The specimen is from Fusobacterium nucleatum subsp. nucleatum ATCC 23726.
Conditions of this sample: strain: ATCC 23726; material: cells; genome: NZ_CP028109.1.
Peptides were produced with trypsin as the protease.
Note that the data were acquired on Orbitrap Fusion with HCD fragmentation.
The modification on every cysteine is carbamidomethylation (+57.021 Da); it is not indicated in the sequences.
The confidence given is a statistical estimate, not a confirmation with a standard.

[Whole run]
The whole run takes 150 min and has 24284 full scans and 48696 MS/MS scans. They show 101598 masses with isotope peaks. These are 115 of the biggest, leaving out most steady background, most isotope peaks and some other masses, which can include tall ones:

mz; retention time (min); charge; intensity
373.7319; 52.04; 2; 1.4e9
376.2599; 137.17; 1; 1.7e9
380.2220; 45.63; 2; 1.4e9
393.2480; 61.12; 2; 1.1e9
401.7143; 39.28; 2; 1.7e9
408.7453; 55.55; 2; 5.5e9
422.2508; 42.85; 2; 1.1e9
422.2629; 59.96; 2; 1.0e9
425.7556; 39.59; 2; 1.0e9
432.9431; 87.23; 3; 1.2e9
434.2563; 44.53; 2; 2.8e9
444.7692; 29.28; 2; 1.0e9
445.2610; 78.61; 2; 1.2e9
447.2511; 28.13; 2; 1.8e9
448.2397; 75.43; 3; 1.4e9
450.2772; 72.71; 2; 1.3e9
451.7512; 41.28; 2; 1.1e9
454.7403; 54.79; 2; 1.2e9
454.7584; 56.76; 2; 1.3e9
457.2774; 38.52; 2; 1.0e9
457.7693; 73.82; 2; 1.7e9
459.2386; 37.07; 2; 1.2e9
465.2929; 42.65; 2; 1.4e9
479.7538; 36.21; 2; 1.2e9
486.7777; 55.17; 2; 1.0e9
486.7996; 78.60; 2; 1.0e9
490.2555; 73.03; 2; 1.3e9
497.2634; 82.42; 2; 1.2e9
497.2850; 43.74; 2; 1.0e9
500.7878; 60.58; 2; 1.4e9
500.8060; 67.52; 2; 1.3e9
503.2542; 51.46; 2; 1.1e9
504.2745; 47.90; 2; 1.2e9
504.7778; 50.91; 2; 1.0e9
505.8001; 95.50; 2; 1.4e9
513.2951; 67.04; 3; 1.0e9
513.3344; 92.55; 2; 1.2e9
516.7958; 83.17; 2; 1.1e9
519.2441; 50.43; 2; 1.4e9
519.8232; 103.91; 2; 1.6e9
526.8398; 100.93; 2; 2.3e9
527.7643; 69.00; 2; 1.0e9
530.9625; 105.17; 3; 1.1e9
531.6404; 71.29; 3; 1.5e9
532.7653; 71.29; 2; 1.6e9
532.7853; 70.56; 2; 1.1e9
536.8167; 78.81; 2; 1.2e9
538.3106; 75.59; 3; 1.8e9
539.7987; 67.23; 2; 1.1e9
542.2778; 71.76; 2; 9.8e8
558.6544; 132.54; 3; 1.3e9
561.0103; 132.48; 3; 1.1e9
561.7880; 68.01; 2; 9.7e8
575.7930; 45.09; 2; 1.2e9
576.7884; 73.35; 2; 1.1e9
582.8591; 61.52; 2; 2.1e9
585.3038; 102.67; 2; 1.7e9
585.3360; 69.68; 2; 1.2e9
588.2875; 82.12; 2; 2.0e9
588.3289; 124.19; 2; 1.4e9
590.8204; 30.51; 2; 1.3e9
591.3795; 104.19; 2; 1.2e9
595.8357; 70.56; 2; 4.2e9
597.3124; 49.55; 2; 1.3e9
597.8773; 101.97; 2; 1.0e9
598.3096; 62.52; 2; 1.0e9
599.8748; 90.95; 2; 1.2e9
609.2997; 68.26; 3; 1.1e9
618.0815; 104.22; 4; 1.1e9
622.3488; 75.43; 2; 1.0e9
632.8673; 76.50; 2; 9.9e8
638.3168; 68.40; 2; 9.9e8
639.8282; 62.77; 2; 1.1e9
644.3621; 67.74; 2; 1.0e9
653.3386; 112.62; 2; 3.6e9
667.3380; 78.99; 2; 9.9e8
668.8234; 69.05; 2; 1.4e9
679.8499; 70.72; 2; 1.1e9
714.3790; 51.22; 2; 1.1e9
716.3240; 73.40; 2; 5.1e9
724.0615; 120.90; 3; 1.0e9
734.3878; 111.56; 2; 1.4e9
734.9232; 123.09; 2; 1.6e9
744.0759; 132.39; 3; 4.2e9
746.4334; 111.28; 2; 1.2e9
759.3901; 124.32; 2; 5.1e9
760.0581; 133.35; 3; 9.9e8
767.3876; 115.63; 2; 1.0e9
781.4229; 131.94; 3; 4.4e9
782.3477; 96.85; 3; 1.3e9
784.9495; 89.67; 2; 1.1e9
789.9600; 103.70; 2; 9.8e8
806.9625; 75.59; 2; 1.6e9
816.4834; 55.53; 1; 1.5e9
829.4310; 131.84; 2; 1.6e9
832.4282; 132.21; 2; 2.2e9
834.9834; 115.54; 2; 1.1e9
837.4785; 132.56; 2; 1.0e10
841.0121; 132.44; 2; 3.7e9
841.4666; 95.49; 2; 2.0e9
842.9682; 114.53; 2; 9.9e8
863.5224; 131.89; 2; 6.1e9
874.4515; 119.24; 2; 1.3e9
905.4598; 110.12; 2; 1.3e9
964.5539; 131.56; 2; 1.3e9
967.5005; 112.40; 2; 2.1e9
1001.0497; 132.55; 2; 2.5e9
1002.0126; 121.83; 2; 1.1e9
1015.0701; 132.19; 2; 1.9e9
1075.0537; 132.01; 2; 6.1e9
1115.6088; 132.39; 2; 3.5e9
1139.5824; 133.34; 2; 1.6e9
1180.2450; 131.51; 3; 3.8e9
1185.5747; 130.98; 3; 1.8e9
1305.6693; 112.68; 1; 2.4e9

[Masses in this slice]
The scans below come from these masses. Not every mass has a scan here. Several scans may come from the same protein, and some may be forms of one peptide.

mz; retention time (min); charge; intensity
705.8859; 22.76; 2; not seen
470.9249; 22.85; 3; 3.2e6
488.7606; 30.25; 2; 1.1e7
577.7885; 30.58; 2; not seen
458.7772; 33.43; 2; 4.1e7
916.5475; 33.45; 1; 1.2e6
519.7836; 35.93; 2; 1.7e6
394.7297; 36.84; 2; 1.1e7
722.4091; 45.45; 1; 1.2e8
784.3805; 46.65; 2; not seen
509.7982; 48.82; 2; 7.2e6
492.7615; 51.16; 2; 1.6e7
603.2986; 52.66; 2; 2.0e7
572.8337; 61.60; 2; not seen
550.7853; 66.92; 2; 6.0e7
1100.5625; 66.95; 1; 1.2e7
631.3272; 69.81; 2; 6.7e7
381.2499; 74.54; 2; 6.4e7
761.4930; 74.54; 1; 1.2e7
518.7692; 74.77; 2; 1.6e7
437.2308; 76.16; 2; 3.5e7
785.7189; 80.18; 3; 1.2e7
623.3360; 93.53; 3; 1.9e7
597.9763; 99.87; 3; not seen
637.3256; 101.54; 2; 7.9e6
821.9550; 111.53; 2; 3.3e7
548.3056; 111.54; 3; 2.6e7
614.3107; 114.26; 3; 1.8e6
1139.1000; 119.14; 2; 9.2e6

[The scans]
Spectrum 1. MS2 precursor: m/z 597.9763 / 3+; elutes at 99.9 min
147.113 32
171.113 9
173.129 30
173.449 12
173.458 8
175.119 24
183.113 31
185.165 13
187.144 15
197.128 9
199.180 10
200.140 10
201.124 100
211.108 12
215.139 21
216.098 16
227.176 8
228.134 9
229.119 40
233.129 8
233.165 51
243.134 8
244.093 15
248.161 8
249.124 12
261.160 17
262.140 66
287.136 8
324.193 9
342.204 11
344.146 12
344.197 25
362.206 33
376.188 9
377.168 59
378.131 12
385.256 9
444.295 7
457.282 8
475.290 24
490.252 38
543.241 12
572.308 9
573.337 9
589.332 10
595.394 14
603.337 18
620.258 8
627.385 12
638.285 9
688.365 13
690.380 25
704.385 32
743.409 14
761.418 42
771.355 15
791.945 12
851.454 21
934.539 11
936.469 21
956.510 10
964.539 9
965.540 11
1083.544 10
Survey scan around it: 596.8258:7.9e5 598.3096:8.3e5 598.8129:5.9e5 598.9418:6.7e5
Matches:
1. IGENEIDFIATNINTK | 99%
Peaks accounted for: 147.113 = y1, 171.113 = b2, 248.161 = y2, 287.136 = ATN internal, 344.197 = y3-H2O, 362.206 = y3, 376.188 = IDF internal, 457.282 = y4-H2O, 475.290 = y4, 543.241 = b5, 572.308 = y5-NH3, 589.332 = y5, 690.380 = y6, 743.409 = y7-H2O, 761.418 = y7, 771.355 = b7

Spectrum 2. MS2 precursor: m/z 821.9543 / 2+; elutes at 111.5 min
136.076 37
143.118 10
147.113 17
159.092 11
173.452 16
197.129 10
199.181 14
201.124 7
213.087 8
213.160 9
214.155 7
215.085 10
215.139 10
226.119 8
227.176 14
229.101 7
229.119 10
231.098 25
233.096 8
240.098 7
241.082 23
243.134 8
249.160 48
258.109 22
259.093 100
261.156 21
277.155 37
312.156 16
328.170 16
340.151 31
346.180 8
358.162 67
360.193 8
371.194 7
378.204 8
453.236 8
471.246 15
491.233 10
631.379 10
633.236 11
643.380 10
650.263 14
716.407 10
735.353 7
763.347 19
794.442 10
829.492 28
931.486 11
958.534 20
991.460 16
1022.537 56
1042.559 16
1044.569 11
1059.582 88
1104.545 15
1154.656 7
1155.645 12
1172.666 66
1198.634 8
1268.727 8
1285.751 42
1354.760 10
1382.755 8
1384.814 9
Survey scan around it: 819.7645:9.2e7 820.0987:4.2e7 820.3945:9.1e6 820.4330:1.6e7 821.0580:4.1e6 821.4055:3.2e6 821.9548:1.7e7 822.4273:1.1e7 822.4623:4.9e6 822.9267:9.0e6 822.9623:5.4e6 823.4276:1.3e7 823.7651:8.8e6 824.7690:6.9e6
Matches:
1. EEVLLTEIRDALNK | 99%
Peaks accounted for: 147.113 = y1, 197.129 = LT-H2O internal, 199.181 = LL-CO internal, 201.124 = EV-CO internal, 213.160 = VL internal, 215.139 = LT internal, 227.176 = LL internal, 229.119 = EV internal, 231.098 = a2, 241.082 = b2-H2O, 243.134 = EI internal, 259.093 = b2, 261.156 = y2, 340.151 = b3-H2O, 358.162 = b3, 453.236 = b4-H2O, 471.246 = b4, 643.380 = y11++, 716.407 = y6, 829.492 = y7, 958.534 = y8, 1042.559 = y9-NH3, 1059.582 = y9, 1154.656 = y10-H2O, 1155.645 = y10-NH3, 1172.666 = y10, 1198.634 = b10, 1268.727 = y11-NH3, 1285.751 = y11, 1354.760 = a12, 1382.755 = b12, 1384.814 = y12

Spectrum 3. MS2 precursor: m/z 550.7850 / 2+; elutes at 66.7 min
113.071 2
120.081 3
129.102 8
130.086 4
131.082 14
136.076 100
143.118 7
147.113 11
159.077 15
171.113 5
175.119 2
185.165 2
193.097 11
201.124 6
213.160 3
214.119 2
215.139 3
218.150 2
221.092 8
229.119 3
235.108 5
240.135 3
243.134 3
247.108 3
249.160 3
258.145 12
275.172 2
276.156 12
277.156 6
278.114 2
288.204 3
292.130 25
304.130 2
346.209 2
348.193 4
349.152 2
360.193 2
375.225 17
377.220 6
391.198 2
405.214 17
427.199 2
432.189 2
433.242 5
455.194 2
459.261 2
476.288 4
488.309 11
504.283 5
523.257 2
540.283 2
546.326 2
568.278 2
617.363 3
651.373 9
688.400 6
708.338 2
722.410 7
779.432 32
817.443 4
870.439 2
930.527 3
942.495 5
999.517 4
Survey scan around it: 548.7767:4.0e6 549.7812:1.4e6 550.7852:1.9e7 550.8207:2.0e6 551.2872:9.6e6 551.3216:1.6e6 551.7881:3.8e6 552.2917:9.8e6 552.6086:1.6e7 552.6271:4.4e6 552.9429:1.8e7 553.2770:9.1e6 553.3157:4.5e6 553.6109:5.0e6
Matches:
1. TGYGAYLVEK | 99%
Peaks accounted for: 129.102 = y1-H2O, 130.086 = y1-NH3, 131.082 = a2, 136.076 = imm. Y, 147.113 = y1, 159.077 = b2, 185.165 = LV-CO internal, 193.097 = GY-CO internal, 201.124 = VE-CO internal, 213.160 = LV internal, 221.092 = GY internal, 229.119 = VE internal, 235.108 = AY internal, 249.160 = YL-CO internal, 258.145 = y2-H2O, 276.156 = y2, 277.156 = YL internal, 278.114 = GYG internal, 292.130 = YGA internal, 304.130 = b3-H2O, 348.193 = AYL internal, 349.152 = GYGA internal, 375.225 = y3, 405.214 = GAYL internal, 432.189 = b5-H2O, 455.194 = YGAY internal, 488.309 = y4, 651.373 = y5, 708.338 = b7-H2O, 722.410 = y6, 779.432 = y7, 942.495 = y8, 999.517 = y9

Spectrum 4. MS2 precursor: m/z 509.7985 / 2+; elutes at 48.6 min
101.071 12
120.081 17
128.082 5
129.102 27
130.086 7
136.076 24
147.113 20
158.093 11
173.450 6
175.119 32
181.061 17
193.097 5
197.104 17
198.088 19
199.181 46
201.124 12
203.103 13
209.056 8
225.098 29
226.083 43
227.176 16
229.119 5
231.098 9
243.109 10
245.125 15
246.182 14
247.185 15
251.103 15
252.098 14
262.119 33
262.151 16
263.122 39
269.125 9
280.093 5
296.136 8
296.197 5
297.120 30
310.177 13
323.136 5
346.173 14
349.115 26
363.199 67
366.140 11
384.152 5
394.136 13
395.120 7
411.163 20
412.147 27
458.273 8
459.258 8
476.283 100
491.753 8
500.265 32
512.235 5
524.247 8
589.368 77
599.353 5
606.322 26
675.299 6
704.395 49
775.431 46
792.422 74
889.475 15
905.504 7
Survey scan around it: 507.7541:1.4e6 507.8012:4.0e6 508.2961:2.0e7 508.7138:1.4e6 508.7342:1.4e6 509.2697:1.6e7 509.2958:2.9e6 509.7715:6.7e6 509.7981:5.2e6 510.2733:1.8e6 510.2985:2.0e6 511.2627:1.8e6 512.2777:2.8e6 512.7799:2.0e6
Matches:
1. IISVGTTATR | 90%
Peaks accounted for: 158.093 = y1-NH3, 175.119 = y1, 199.181 = a2, 227.176 = b2, 296.197 = b3-H2O, 606.322 = y6, 792.422 = y8, 905.504 = y9
Likely interfering peptide: QNADILTSR [z=2] - 243.109 = b2, 262.151 = y2, 363.199 = y3, 476.283 = y4, 589.368 = y5, 704.395 = y6, 775.431 = y7, 889.475 = y8

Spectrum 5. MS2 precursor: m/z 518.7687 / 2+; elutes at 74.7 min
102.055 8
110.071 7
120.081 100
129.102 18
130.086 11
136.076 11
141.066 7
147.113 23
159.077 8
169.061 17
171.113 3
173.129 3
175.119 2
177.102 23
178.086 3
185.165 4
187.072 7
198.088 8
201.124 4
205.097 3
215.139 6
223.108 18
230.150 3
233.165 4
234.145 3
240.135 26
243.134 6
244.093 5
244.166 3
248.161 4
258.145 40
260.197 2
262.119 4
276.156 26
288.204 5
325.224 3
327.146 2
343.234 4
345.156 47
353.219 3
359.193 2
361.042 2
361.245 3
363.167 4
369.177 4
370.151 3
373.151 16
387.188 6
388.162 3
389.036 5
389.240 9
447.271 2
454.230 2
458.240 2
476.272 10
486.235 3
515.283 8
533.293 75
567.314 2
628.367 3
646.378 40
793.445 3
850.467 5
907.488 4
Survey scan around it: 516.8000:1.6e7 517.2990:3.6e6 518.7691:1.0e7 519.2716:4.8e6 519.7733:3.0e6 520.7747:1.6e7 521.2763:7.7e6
Matches:
1. EGGFLGSIEK | 99%
Peaks accounted for: 102.055 = a1, 120.081 = imm. F, 129.102 = y1-H2O, 130.086 = y1-NH3, 147.113 = y1, 159.077 = a2, 169.061 = b2-H2O, 171.113 = LG internal, 173.129 = SI-CO internal, 177.102 = GF-CO internal, 187.072 = b2, 201.124 = SI internal, 205.097 = GF internal, 215.139 = IE-CO internal, 243.134 = IE internal, 244.093 = b3, 258.145 = y2-H2O, 262.119 = GGF internal, 276.156 = y2, 373.151 = b4-H2O, 387.188 = GSIE internal, 389.240 = y3, 476.272 = y4, 486.235 = b5-H2O, 515.283 = y5-H2O, 533.293 = y5, 628.367 = y6-H2O, 646.378 = y6, 793.445 = y7, 850.467 = y8, 907.488 = y9

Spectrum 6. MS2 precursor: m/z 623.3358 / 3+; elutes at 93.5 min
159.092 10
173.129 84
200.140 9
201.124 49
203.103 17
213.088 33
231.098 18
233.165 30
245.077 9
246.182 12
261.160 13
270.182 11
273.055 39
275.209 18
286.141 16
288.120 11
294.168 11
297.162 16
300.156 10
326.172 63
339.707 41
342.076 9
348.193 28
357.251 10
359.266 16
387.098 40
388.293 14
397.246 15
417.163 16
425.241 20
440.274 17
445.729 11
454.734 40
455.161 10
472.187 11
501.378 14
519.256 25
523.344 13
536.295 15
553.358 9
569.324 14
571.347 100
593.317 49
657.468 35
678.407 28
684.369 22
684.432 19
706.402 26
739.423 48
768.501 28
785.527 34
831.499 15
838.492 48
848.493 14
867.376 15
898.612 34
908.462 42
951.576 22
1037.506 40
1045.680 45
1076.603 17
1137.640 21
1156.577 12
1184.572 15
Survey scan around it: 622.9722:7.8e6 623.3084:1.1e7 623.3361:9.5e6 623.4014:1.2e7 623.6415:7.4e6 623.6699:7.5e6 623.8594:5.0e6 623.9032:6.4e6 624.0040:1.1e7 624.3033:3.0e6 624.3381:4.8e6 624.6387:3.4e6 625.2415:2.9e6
Matches:
1. HRIEGISDEFIPDLVK | 99%
Peaks accounted for: 246.182 = y2, 294.168 = b2, 297.162 = b5++, 300.156 = IEG internal, 326.172 = IPD internal, 359.266 = y3, 425.241 = PDLV internal, 445.729 = b8-H2O++, 454.734 = b8++, 519.256 = b9++, 536.295 = b4, 571.347 = y5, 593.317 = b5, 678.407 = a6, 684.432 = y6, 706.402 = b6, 831.499 = y7, 908.462 = b8, 1037.506 = b9, 1156.577 = a10, 1184.572 = b10
Likely interfering peptide: SIFLQGVLLKK [z=2] - 201.124 = b2, 275.209 = y2, 348.193 = b3, 388.293 = y3, 501.378 = y4, 657.468 = y6, 785.527 = y7, 898.612 = y8, 1045.680 = y9

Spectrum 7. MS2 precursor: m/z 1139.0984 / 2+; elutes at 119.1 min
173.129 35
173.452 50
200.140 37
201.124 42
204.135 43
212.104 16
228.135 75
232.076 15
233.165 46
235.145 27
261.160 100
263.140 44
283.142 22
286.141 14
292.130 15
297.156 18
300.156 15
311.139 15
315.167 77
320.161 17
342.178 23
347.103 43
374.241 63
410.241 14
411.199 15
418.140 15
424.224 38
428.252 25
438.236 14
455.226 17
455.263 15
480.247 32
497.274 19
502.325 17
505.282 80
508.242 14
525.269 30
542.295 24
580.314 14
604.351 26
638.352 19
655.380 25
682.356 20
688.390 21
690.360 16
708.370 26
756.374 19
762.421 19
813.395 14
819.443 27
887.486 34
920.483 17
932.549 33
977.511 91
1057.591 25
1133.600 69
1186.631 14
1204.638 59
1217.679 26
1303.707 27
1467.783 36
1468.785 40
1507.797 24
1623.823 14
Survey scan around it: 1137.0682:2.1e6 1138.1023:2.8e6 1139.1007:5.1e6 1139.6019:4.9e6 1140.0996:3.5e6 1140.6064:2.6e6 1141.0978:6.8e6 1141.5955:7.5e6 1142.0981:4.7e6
Matches:
1. SLNLNIDGFVAGVGTGGTVMGIGK | 99%
Peaks accounted for: 173.129 = a2, 200.140 = LN-CO internal, 201.124 = b2, 204.135 = y2, 228.135 = LN internal, 286.141 = IDG internal, 297.156 = b3-H2O, 315.167 = b3, 342.178 = NLN internal, 374.241 = y4, 410.241 = b4-H2O, 428.252 = b4, 455.263 = LNLN internal, 505.282 = y5, 525.269 = b5-NH3, 542.295 = b5, 604.351 = y6, 638.352 = b6-NH3, 655.380 = b6, 762.421 = y8, 819.443 = y9, 920.483 = y10, 977.511 = y11, 1133.600 = y13, 1186.631 = y14-H2O, 1204.638 = y14, 1303.707 = y15, 1507.797 = y17

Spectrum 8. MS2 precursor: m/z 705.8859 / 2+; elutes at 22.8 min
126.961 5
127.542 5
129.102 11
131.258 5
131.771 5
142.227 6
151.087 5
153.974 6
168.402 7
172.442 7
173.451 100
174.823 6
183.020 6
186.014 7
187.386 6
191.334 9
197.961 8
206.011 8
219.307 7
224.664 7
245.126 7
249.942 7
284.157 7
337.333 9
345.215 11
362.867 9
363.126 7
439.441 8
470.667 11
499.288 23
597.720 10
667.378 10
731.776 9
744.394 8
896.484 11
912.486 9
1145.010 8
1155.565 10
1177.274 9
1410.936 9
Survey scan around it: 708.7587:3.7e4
Matches:
1. KKEEASAPAPGPTK | 90%
Peaks accounted for: 129.102 = y1-H2O, 345.215 = y3, 499.288 = y5, 667.378 = y7, 744.394 = b7, 896.484 = y10, 912.486 = b9

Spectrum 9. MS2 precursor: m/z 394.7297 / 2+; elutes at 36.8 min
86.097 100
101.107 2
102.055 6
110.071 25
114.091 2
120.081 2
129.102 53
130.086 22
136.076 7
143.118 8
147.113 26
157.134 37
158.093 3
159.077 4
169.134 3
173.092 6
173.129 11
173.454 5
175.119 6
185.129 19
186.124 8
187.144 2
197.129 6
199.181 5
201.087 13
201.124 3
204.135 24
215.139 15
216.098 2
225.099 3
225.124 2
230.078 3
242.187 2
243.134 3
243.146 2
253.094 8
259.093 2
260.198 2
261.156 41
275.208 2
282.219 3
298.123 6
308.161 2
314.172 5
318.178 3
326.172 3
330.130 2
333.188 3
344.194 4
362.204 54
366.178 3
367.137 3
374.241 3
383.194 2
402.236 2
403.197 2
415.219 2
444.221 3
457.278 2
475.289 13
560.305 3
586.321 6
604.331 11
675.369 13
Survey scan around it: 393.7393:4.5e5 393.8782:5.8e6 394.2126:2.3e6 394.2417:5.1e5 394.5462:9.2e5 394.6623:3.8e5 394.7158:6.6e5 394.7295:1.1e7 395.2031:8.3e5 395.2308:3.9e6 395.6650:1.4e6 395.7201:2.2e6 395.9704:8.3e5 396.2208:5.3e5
Matches:
1. LAEITGGK | 99%
Peaks accounted for: 86.097 = imm. L/I, 101.107 = imm. K, 102.055 = imm. E, 129.102 = y1-H2O, 130.086 = y1-NH3, 147.113 = y1, 157.134 = a2, 159.077 = TG internal, 173.092 = y4-NH3++, 185.129 = b2, 186.124 = y2-H2O, 187.144 = IT-CO internal, 197.129 = IT-H2O internal, 201.087 = AE internal, 204.135 = y2, 215.139 = IT internal, 216.098 = TGG internal, 225.124 = EI-H2O internal, 243.134 = EI internal, 243.146 = y3-H2O, 261.156 = y3, 314.172 = b3, 344.194 = y4-H2O, 362.204 = y4, 415.219 = AEIT internal, 457.278 = y5-H2O, 475.289 = y5, 586.321 = y6-H2O, 604.331 = y6, 675.369 = y7

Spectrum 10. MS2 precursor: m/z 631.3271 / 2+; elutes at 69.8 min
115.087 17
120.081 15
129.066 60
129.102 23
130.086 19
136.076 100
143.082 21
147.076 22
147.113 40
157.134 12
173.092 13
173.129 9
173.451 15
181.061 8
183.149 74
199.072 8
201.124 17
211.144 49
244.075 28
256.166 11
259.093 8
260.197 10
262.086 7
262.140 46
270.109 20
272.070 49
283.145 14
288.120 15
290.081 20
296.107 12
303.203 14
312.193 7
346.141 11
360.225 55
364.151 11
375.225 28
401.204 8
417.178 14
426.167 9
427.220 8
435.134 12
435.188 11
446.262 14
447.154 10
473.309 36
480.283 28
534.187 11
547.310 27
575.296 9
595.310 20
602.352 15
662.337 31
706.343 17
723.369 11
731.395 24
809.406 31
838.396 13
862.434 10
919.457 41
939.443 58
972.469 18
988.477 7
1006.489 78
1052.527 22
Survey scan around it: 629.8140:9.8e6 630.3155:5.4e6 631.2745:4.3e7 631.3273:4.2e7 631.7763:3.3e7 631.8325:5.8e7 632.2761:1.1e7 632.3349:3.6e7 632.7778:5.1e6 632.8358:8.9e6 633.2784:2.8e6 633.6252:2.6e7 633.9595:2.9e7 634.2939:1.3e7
Matches:
1. AAISGMEEIGGVK | 99%
Peaks accounted for: 115.087 = a2, 129.102 = y1-H2O, 130.086 = y1-NH3, 143.082 = b2, 147.113 = y1, 256.166 = b3, 303.203 = y3, 360.225 = y4, 447.154 = GMEE internal, 473.309 = y5, 602.352 = y6, 731.395 = y7, 862.434 = y8, 919.457 = y9, 988.477 = y10-H2O, 1006.489 = y10
Likely interfering peptide: ECYFDTAIDK [z=2] - 262.140 = y2, 290.081 = b2, 375.225 = y3, 446.262 = y4, 547.310 = y5, 662.337 = y6, 809.406 = y7, 972.469 = y8

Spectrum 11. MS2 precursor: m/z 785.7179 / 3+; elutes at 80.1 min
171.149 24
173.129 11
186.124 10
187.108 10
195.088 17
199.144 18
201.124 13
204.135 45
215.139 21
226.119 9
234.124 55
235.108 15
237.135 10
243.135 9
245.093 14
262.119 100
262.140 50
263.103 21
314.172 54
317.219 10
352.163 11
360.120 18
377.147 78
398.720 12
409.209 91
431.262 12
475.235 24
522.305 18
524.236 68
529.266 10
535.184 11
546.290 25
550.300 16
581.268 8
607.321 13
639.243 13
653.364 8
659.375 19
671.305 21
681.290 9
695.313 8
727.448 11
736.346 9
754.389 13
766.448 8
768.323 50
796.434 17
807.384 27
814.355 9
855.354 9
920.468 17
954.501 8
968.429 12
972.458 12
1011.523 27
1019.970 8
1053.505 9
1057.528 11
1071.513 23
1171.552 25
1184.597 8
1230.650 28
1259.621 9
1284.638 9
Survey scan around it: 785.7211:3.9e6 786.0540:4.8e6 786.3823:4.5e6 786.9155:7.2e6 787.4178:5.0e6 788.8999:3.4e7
Matches:
1. VVDVHGFSTELCGGTHIDNIGK | 99%
Peaks accounted for: 171.149 = a2, 186.124 = y2-H2O, 187.108 = y2-NH3, 199.144 = b2, 204.135 = y2, 314.172 = b3, 317.219 = y3, 352.163 = DVH internal, 398.720 = y7++, 431.262 = y4, 522.305 = a5, 529.266 = y5-NH3, 546.290 = y5, 550.300 = b5, 607.321 = b6, 659.375 = y6, 754.389 = b7, 796.434 = y7, 954.501 = y9, 1011.523 = y10, 1019.970 = b19++, 1053.505 = b10-H2O, 1071.513 = b10, 1171.552 = y11, 1184.597 = b11, 1284.638 = y12

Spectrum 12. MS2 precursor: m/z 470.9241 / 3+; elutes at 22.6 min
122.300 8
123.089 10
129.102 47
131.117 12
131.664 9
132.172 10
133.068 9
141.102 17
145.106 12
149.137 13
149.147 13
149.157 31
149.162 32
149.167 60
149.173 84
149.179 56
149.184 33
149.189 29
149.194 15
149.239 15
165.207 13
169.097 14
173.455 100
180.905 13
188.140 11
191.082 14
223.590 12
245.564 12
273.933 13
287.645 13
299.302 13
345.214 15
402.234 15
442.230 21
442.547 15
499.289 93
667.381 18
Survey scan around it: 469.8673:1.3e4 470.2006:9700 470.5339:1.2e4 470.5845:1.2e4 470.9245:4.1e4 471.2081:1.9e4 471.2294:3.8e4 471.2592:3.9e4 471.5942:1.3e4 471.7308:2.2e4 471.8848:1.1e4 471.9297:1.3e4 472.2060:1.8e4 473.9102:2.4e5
The same neutral mass as scan 8, at another charge and at about the same time. The peaks in common include that scan's y3, y5 and y7.
Matches:
1. KKEEASAPAPGPTK | 90%
Peaks accounted for: 129.102 = b2++, 345.214 = y3, 402.234 = y4, 499.289 = y5, 667.381 = y7

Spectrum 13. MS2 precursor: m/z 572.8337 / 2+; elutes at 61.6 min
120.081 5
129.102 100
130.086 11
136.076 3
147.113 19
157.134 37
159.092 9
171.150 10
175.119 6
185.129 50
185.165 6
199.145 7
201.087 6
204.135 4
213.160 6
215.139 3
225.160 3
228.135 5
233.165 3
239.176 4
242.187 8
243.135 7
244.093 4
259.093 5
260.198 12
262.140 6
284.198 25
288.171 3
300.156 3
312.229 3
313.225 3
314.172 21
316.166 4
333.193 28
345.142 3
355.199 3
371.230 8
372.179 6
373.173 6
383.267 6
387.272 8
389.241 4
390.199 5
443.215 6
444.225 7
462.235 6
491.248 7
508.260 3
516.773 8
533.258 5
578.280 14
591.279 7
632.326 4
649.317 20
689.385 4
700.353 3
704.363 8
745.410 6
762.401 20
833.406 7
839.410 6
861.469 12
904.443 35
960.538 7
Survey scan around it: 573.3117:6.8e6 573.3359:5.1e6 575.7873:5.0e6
Matches:
1. AIVVLASTQDK | 99%
Peaks accounted for: 129.102 = y1-H2O, 130.086 = y1-NH3, 147.113 = y1, 157.134 = a2, 185.129 = b2, 262.140 = y2, 284.198 = b3, 312.229 = IVV internal, 345.142 = TQD internal, 371.230 = VLAS internal, 373.173 = y3-NH3, 383.267 = b4, 390.199 = y3, 491.248 = y4, 578.280 = y5, 649.317 = y6, 762.401 = y7, 861.469 = y8, 960.538 = y9

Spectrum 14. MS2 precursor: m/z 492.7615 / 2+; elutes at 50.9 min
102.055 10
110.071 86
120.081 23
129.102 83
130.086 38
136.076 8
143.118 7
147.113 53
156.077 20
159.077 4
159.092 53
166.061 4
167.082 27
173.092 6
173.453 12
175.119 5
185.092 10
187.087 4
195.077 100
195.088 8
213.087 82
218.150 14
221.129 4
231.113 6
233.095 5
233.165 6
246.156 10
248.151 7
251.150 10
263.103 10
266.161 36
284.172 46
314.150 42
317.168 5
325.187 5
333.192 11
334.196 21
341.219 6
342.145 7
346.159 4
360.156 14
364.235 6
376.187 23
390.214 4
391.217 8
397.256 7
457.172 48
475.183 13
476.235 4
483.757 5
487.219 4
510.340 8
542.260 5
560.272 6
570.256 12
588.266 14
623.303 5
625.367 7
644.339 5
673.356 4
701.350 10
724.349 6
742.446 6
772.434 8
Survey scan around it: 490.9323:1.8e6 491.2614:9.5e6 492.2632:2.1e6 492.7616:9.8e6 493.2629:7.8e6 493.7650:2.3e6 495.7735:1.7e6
Matches: no confident match

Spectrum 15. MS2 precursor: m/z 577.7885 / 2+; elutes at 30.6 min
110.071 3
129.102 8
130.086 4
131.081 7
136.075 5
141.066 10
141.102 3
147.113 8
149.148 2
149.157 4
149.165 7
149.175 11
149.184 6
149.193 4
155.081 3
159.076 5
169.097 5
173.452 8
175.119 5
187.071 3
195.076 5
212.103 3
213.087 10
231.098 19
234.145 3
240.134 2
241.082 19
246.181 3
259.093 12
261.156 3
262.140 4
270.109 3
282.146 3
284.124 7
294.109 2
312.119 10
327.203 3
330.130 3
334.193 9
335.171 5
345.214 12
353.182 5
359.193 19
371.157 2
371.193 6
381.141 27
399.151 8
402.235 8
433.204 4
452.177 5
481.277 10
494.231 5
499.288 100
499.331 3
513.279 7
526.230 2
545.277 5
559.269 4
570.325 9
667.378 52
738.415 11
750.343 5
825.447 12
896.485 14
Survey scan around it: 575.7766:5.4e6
Compared with scan 12, the neutral mass is about 256.19 Da lighter. The peaks in common include that scan's y3, y4, y5 and y7.
Matches:
1. EEASAPAPGPTK | 99%
Peaks accounted for: 129.102 = y1-H2O, 130.086 = y1-NH3, 131.081 = AS-CO internal, 141.066 = AS-H2O internal, 141.102 = AP-CO internal, 147.113 = y1, 155.081 = PG internal, 159.076 = AS internal, 169.097 = AP internal, 231.098 = a2, 240.134 = APA internal, 241.082 = b2-H2O, 259.093 = b2, 312.119 = b3-H2O, 327.203 = y3-H2O, 330.130 = b3, 334.193 = y7++, 345.214 = y3, 353.182 = PGPT internal, 399.151 = b4-H2O, 402.235 = y4, 481.277 = y5-H2O, 499.288 = y5, 570.325 = y6, 667.378 = y7, 738.415 = y8, 825.447 = y9, 896.485 = y10

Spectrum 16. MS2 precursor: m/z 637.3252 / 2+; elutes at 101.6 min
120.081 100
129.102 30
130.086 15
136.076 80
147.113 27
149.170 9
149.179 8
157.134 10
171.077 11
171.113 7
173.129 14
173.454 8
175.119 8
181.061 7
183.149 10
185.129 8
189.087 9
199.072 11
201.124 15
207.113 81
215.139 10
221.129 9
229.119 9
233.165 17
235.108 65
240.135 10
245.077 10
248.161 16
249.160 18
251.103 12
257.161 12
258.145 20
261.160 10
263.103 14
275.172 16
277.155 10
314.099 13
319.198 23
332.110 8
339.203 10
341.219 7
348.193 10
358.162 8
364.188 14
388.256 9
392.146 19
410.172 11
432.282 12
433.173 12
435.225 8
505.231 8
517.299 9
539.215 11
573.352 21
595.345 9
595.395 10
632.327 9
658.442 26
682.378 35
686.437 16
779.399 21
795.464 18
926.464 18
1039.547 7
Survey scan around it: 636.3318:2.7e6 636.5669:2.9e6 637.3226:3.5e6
Matches:
1. AYLFFDEIQK | 99%
Peaks accounted for: 120.081 = imm. F, 129.102 = y1-H2O, 130.086 = y1-NH3, 136.076 = imm. Y, 147.113 = y1, 207.113 = a2, 233.165 = LF-CO internal, 235.108 = b2, 245.077 = DE internal, 249.160 = YL-CO internal, 257.161 = y2-H2O, 258.145 = y2-NH3, 261.160 = LF internal, 263.103 = FD internal, 275.172 = y2, 277.155 = YL internal, 348.193 = b3, 358.162 = DEI internal, 388.256 = y3, 392.146 = FDE internal, 410.172 = FFD internal, 505.231 = FDEI internal, 517.299 = y4, 539.215 = FFDE internal, 632.327 = y5, 779.399 = y6, 926.464 = y7, 1039.547 = y8

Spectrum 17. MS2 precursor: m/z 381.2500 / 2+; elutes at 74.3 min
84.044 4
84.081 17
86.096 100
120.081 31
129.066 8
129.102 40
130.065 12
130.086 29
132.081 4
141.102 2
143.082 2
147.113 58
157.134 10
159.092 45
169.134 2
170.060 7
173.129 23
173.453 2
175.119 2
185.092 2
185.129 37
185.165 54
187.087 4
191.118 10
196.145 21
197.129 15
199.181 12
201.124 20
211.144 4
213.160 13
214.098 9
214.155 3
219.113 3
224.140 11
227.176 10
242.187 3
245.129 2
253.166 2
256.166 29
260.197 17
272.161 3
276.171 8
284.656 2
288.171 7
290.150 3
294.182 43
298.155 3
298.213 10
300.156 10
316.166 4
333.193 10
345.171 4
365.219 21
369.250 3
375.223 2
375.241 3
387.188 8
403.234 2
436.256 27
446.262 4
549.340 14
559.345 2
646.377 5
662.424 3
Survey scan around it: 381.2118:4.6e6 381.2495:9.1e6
Matches:
1. VLIAAFK | 99%
Peaks accounted for: 84.081 = imm. K-NH3, 86.096 = imm. L/I, 120.081 = imm. F, 129.102 = y1-H2O, 130.086 = y1-NH3, 143.082 = AA internal, 147.113 = y1, 157.134 = IA-CO internal, 185.129 = IA internal, 185.165 = a2, 191.118 = AF-CO internal, 199.181 = LI-CO internal, 213.160 = b2, 219.113 = AF internal, 227.176 = LI internal, 256.166 = IAA internal, 276.171 = y2-H2O, 290.150 = AAF internal, 294.182 = y2, 298.213 = LIA internal, 365.219 = y3, 369.250 = LIAA internal, 403.234 = IAAF internal, 436.256 = y4, 549.340 = y5, 662.424 = y6

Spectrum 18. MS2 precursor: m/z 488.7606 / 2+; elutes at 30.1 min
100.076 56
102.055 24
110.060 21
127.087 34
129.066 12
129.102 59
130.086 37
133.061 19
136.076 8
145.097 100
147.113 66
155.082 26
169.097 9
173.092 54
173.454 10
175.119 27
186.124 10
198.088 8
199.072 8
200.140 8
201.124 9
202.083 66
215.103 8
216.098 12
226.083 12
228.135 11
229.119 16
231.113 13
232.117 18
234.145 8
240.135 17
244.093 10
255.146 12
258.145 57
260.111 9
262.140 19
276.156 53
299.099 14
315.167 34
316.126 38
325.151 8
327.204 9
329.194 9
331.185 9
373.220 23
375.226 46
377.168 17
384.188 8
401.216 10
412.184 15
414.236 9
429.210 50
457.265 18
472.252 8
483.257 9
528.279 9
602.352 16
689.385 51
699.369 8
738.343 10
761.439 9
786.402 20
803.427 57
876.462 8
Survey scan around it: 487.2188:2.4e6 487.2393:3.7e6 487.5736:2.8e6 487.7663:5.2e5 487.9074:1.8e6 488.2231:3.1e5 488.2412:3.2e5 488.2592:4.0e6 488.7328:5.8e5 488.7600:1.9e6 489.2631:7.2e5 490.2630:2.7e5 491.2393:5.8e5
Matches:
1. ATNSNLVEK as its M+1 isotope | 99%
Peaks accounted for: 102.055 = imm. E, 129.102 = y1-H2O, 130.086 = y1-NH3, 145.097 = a2, 147.113 = y1, 155.082 = b2-H2O, 173.092 = b2, 258.145 = y2-H2O, 276.156 = y2, 315.167 = SNL internal, 316.126 = NSN internal, 327.204 = NLV internal, 375.226 = y3, 414.236 = SNLV internal, 429.210 = NSNL internal, 602.352 = y5, 689.385 = y6, 786.402 = y7-NH3, 803.427 = y7

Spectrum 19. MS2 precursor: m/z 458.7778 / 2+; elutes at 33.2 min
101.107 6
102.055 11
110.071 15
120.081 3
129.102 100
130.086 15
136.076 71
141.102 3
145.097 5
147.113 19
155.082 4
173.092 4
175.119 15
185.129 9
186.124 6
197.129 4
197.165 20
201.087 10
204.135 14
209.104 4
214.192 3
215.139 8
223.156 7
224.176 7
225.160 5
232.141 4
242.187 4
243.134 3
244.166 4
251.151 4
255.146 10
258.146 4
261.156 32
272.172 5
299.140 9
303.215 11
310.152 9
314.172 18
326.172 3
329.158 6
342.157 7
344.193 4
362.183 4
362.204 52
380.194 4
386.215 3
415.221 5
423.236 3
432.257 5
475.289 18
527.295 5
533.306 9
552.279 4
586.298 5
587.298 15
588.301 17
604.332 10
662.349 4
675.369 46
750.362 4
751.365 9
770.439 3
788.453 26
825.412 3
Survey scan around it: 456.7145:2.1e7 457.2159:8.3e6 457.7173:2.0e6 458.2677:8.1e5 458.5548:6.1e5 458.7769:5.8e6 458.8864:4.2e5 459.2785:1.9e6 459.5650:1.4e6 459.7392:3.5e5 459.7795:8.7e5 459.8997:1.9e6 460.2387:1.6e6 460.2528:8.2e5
Against scan 9, the neutral mass is about 128.10 Da heavier. The peaks in common include scan 9's y1, y2, y3, y4, y5, y6 and y7.
Matches:
1. KLAEITGGK | 99%
Peaks accounted for: 101.107 = a1, 102.055 = imm. E, 129.102 = y1-H2O, 130.086 = y1-NH3, 147.113 = y1, 173.092 = y4-NH3++, 186.124 = y2-H2O, 204.135 = y2, 214.192 = a2, 224.176 = b2-H2O, 225.160 = b2-NH3, 242.187 = b2, 261.156 = y3, 314.172 = LAE internal, 344.193 = y4-H2O, 362.204 = y4, 386.215 = y8-NH3++, 415.221 = AEIT internal, 475.289 = y5, 604.332 = y6, 675.369 = y7, 770.439 = b8, 788.453 = y8

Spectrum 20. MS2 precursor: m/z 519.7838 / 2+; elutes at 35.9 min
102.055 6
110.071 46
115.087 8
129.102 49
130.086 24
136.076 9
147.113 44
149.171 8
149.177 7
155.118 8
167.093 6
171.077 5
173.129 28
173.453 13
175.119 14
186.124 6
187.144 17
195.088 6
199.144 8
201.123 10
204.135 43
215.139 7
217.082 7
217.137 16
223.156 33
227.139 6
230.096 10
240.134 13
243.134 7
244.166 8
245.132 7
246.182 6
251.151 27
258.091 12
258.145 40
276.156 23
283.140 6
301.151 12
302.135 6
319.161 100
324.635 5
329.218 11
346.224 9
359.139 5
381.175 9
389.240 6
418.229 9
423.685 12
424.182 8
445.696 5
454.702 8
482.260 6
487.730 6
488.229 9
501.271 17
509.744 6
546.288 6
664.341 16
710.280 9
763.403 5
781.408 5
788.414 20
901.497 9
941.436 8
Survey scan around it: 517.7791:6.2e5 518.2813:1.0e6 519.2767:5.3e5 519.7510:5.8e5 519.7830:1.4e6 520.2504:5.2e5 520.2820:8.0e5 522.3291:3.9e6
Matches:
1. HLLENGVEK | 99%
Peaks accounted for: 102.055 = imm. E, 110.071 = imm. H, 129.102 = y1-H2O, 130.086 = y1-NH3, 147.113 = y1, 223.156 = a2, 251.151 = b2, 258.145 = y2-H2O, 276.156 = y2, 346.224 = b3-H2O, 546.288 = y5, 664.341 = b6, 763.403 = b7, 788.414 = y7, 901.497 = y8

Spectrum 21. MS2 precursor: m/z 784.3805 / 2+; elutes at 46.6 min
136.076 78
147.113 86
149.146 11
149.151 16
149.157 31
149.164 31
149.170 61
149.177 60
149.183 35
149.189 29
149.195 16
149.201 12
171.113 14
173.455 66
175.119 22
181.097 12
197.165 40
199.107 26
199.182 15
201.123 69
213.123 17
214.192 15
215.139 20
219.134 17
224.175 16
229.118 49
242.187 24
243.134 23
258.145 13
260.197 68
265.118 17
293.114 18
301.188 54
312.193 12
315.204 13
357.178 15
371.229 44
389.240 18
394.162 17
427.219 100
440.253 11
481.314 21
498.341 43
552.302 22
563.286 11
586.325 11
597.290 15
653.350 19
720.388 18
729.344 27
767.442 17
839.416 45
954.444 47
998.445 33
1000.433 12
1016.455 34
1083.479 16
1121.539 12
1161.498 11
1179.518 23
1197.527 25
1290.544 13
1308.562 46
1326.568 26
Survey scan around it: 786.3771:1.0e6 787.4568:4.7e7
Matches:
1. KIENEN[Deamidated]GETYEIK | 99%
Peaks accounted for: 136.076 = imm. Y, 147.113 = y1, 214.192 = a2, 215.139 = IE-CO internal, 224.175 = b2-H2O, 242.187 = b2, 243.134 = IE internal, 260.197 = y2, 265.118 = TY internal, 293.114 = YE internal, 357.178 = IEN internal, 371.229 = b3, 389.240 = y3, 394.162 = ETY internal, 552.302 = y4, 597.290 = b5-NH3, 653.350 = y5, 729.344 = b6, 839.416 = y7, 954.444 = y8, 998.445 = b9-H2O, 1016.455 = b9, 1083.479 = y9, 1161.498 = b10-H2O, 1179.518 = b10, 1197.527 = y10, 1290.544 = b11-H2O, 1308.562 = b11, 1326.568 = y11

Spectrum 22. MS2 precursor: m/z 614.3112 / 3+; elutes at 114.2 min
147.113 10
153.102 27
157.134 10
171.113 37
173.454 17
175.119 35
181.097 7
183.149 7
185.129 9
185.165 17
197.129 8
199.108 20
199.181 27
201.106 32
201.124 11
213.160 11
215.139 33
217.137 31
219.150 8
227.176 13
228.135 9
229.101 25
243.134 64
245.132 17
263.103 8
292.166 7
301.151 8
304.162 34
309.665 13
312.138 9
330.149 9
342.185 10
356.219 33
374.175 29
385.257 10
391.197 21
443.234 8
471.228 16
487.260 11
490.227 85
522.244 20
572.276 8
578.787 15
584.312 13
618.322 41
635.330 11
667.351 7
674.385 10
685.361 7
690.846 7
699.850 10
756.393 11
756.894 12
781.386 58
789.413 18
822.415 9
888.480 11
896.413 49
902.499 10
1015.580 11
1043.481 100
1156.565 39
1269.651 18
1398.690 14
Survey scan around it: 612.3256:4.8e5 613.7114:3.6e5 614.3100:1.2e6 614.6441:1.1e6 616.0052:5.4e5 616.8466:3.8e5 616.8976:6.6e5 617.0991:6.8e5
Matches:
1. TPMLELIFDYKGEER | 99%
Peaks accounted for: 171.113 = a2, 175.119 = y1, 181.097 = b2-H2O, 199.108 = b2, 199.181 = LI-CO internal, 201.106 = PM-CO internal, 215.139 = LE-CO internal, 217.137 = ML-CO internal, 227.176 = LI internal, 229.101 = PM internal, 243.134 = LE internal, 245.132 = ML internal, 263.103 = FD internal, 292.166 = YK internal, 301.151 = y5-NH3++, 304.162 = y2, 309.665 = y5++, 312.138 = b3-H2O, 330.149 = b3, 342.185 = PML internal, 356.219 = LEL internal, 374.175 = MLE internal, 391.197 = y6++, 443.234 = b4, 471.228 = PMLE internal, 487.260 = MLEL internal, 490.227 = y4, 522.244 = y8++, 572.276 = b5, 578.787 = y9++, 584.312 = PMLEL internal, 618.322 = y5, 635.330 = y10++, 667.351 = b6-H2O, 685.361 = b6, 690.846 = y11-H2O++, 699.850 = y11++, 756.393 = y12++, 756.894 = y12++ M+1, 781.386 = y6, 896.413 = y7, 1043.481 = y8, 1156.565 = y9, 1269.651 = y10, 1398.690 = y11

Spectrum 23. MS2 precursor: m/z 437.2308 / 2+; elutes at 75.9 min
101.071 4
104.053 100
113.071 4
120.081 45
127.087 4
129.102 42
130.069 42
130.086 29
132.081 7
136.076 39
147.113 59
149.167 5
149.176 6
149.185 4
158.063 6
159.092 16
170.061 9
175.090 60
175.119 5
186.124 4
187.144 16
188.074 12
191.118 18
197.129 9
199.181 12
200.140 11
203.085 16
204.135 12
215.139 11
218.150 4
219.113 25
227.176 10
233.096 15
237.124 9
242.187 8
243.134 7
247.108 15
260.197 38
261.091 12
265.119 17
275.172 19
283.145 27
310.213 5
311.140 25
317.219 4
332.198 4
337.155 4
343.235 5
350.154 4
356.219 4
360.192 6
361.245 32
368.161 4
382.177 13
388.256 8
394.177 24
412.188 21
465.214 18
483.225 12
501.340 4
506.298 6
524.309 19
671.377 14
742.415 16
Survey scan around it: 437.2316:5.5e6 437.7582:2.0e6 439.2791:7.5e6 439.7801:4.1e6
Matches:
1. MAFYTLK | 99%
Peaks accounted for: 104.053 = imm. M, 120.081 = imm. F, 129.102 = y1-H2O, 130.086 = y1-NH3, 136.076 = imm. Y, 147.113 = y1, 175.090 = a2, 187.144 = TL-CO internal, 191.118 = AF-CO internal, 197.129 = TL-H2O internal, 203.085 = b2, 215.139 = TL internal, 219.113 = AF internal, 237.124 = YT-CO internal, 242.187 = y2-H2O, 247.108 = YT-H2O internal, 260.197 = y2, 265.119 = YT internal, 283.145 = FY-CO internal, 311.140 = FY internal, 343.235 = y3-H2O, 350.154 = b3, 361.245 = y3, 382.177 = AFY internal, 394.177 = FYT-H2O internal, 412.188 = FYT internal, 483.225 = AFYT internal, 506.298 = y4-H2O, 524.309 = y4, 671.377 = y5, 742.415 = y6

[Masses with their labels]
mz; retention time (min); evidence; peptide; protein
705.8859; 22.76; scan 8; KKEEASAPAPGPTK; mscL
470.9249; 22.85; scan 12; KKEEASAPAPGPTK; mscL
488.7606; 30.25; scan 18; ATNSNLVEK as its M+1 isotope; alaS
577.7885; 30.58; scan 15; EEASAPAPGPTK; mscL
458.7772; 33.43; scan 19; KLAEITGGK; alaS
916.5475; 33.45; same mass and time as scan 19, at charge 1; KLAEITGGK; alaS
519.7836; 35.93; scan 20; HLLENGVEK; ATPase (D5RAT0)
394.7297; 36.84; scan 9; LAEITGGK; alaS
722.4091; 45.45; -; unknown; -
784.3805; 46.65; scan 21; KIENEN[Deamidated]GETYEIK; ATPase (D5RAT0)
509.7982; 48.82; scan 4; IISVGTTATR; queA
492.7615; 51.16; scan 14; unknown; -
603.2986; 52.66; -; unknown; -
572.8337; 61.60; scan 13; AIVVLASTQDK; alaS
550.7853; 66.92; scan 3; TGYGAYLVEK; alaS
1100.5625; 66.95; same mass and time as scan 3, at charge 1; TGYGAYLVEK; alaS
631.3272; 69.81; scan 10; AAISGMEEIGGVK; alaS
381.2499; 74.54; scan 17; VLIAAFK; alaS
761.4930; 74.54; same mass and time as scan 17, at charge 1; VLIAAFK; alaS
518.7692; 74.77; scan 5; EGGFLGSIEK; srpG2
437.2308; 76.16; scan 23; MAFYTLK; srpG2
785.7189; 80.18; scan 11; VVDVHGFSTELCGGTHIDNIGK; alaS
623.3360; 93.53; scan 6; HRIEGISDEFIPDLVK; srpG2
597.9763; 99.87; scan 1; IGENEIDFIATNINTK; ATPase (D5RAT0)
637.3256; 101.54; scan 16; AYLFFDEIQK; ATPase (D5RAT0)
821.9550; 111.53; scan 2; EEVLLTEIRDALNK; mscL
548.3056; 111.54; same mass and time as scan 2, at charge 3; EEVLLTEIRDALNK; mscL
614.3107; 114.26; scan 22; TPMLELIFDYKGEER; srpG2
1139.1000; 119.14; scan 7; SLNLNIDGFVAGVGTGGTVMGIGK; srpG2

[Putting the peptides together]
- Scans 1, 16, 20 and 21: 4 peptides of ATPase (HMPREF0397_0315, D5RAT0). These scans cover residues 48-56, 91-100, 175-187 and 361-376 of its 438 residues.
- Scans 2, 8, 12 and 15: 3 peptides of Large-conductance mechanosensitive channel (mscL, Q8RFE0). These scans cover residues 111-138 of its 142 residues.
- Scans 3, 9, 10, 11, 13, 17, 18 and 19: 8 peptides of Alanine--tRNA ligase (alaS, D5RBP3). These scans cover residues 647-668, 691-700, 715-723, 752-771, 792-802 and 825-833 of its 867 residues.
- Scans 5, 6, 7, 22 and 23: 5 peptides of Pyridoxal-phosphate dependent protein (srpG2, D5RAF5). These scans cover residues 16-30, 49-55, 122-131, 171-194 and 225-240 of its 336 residues.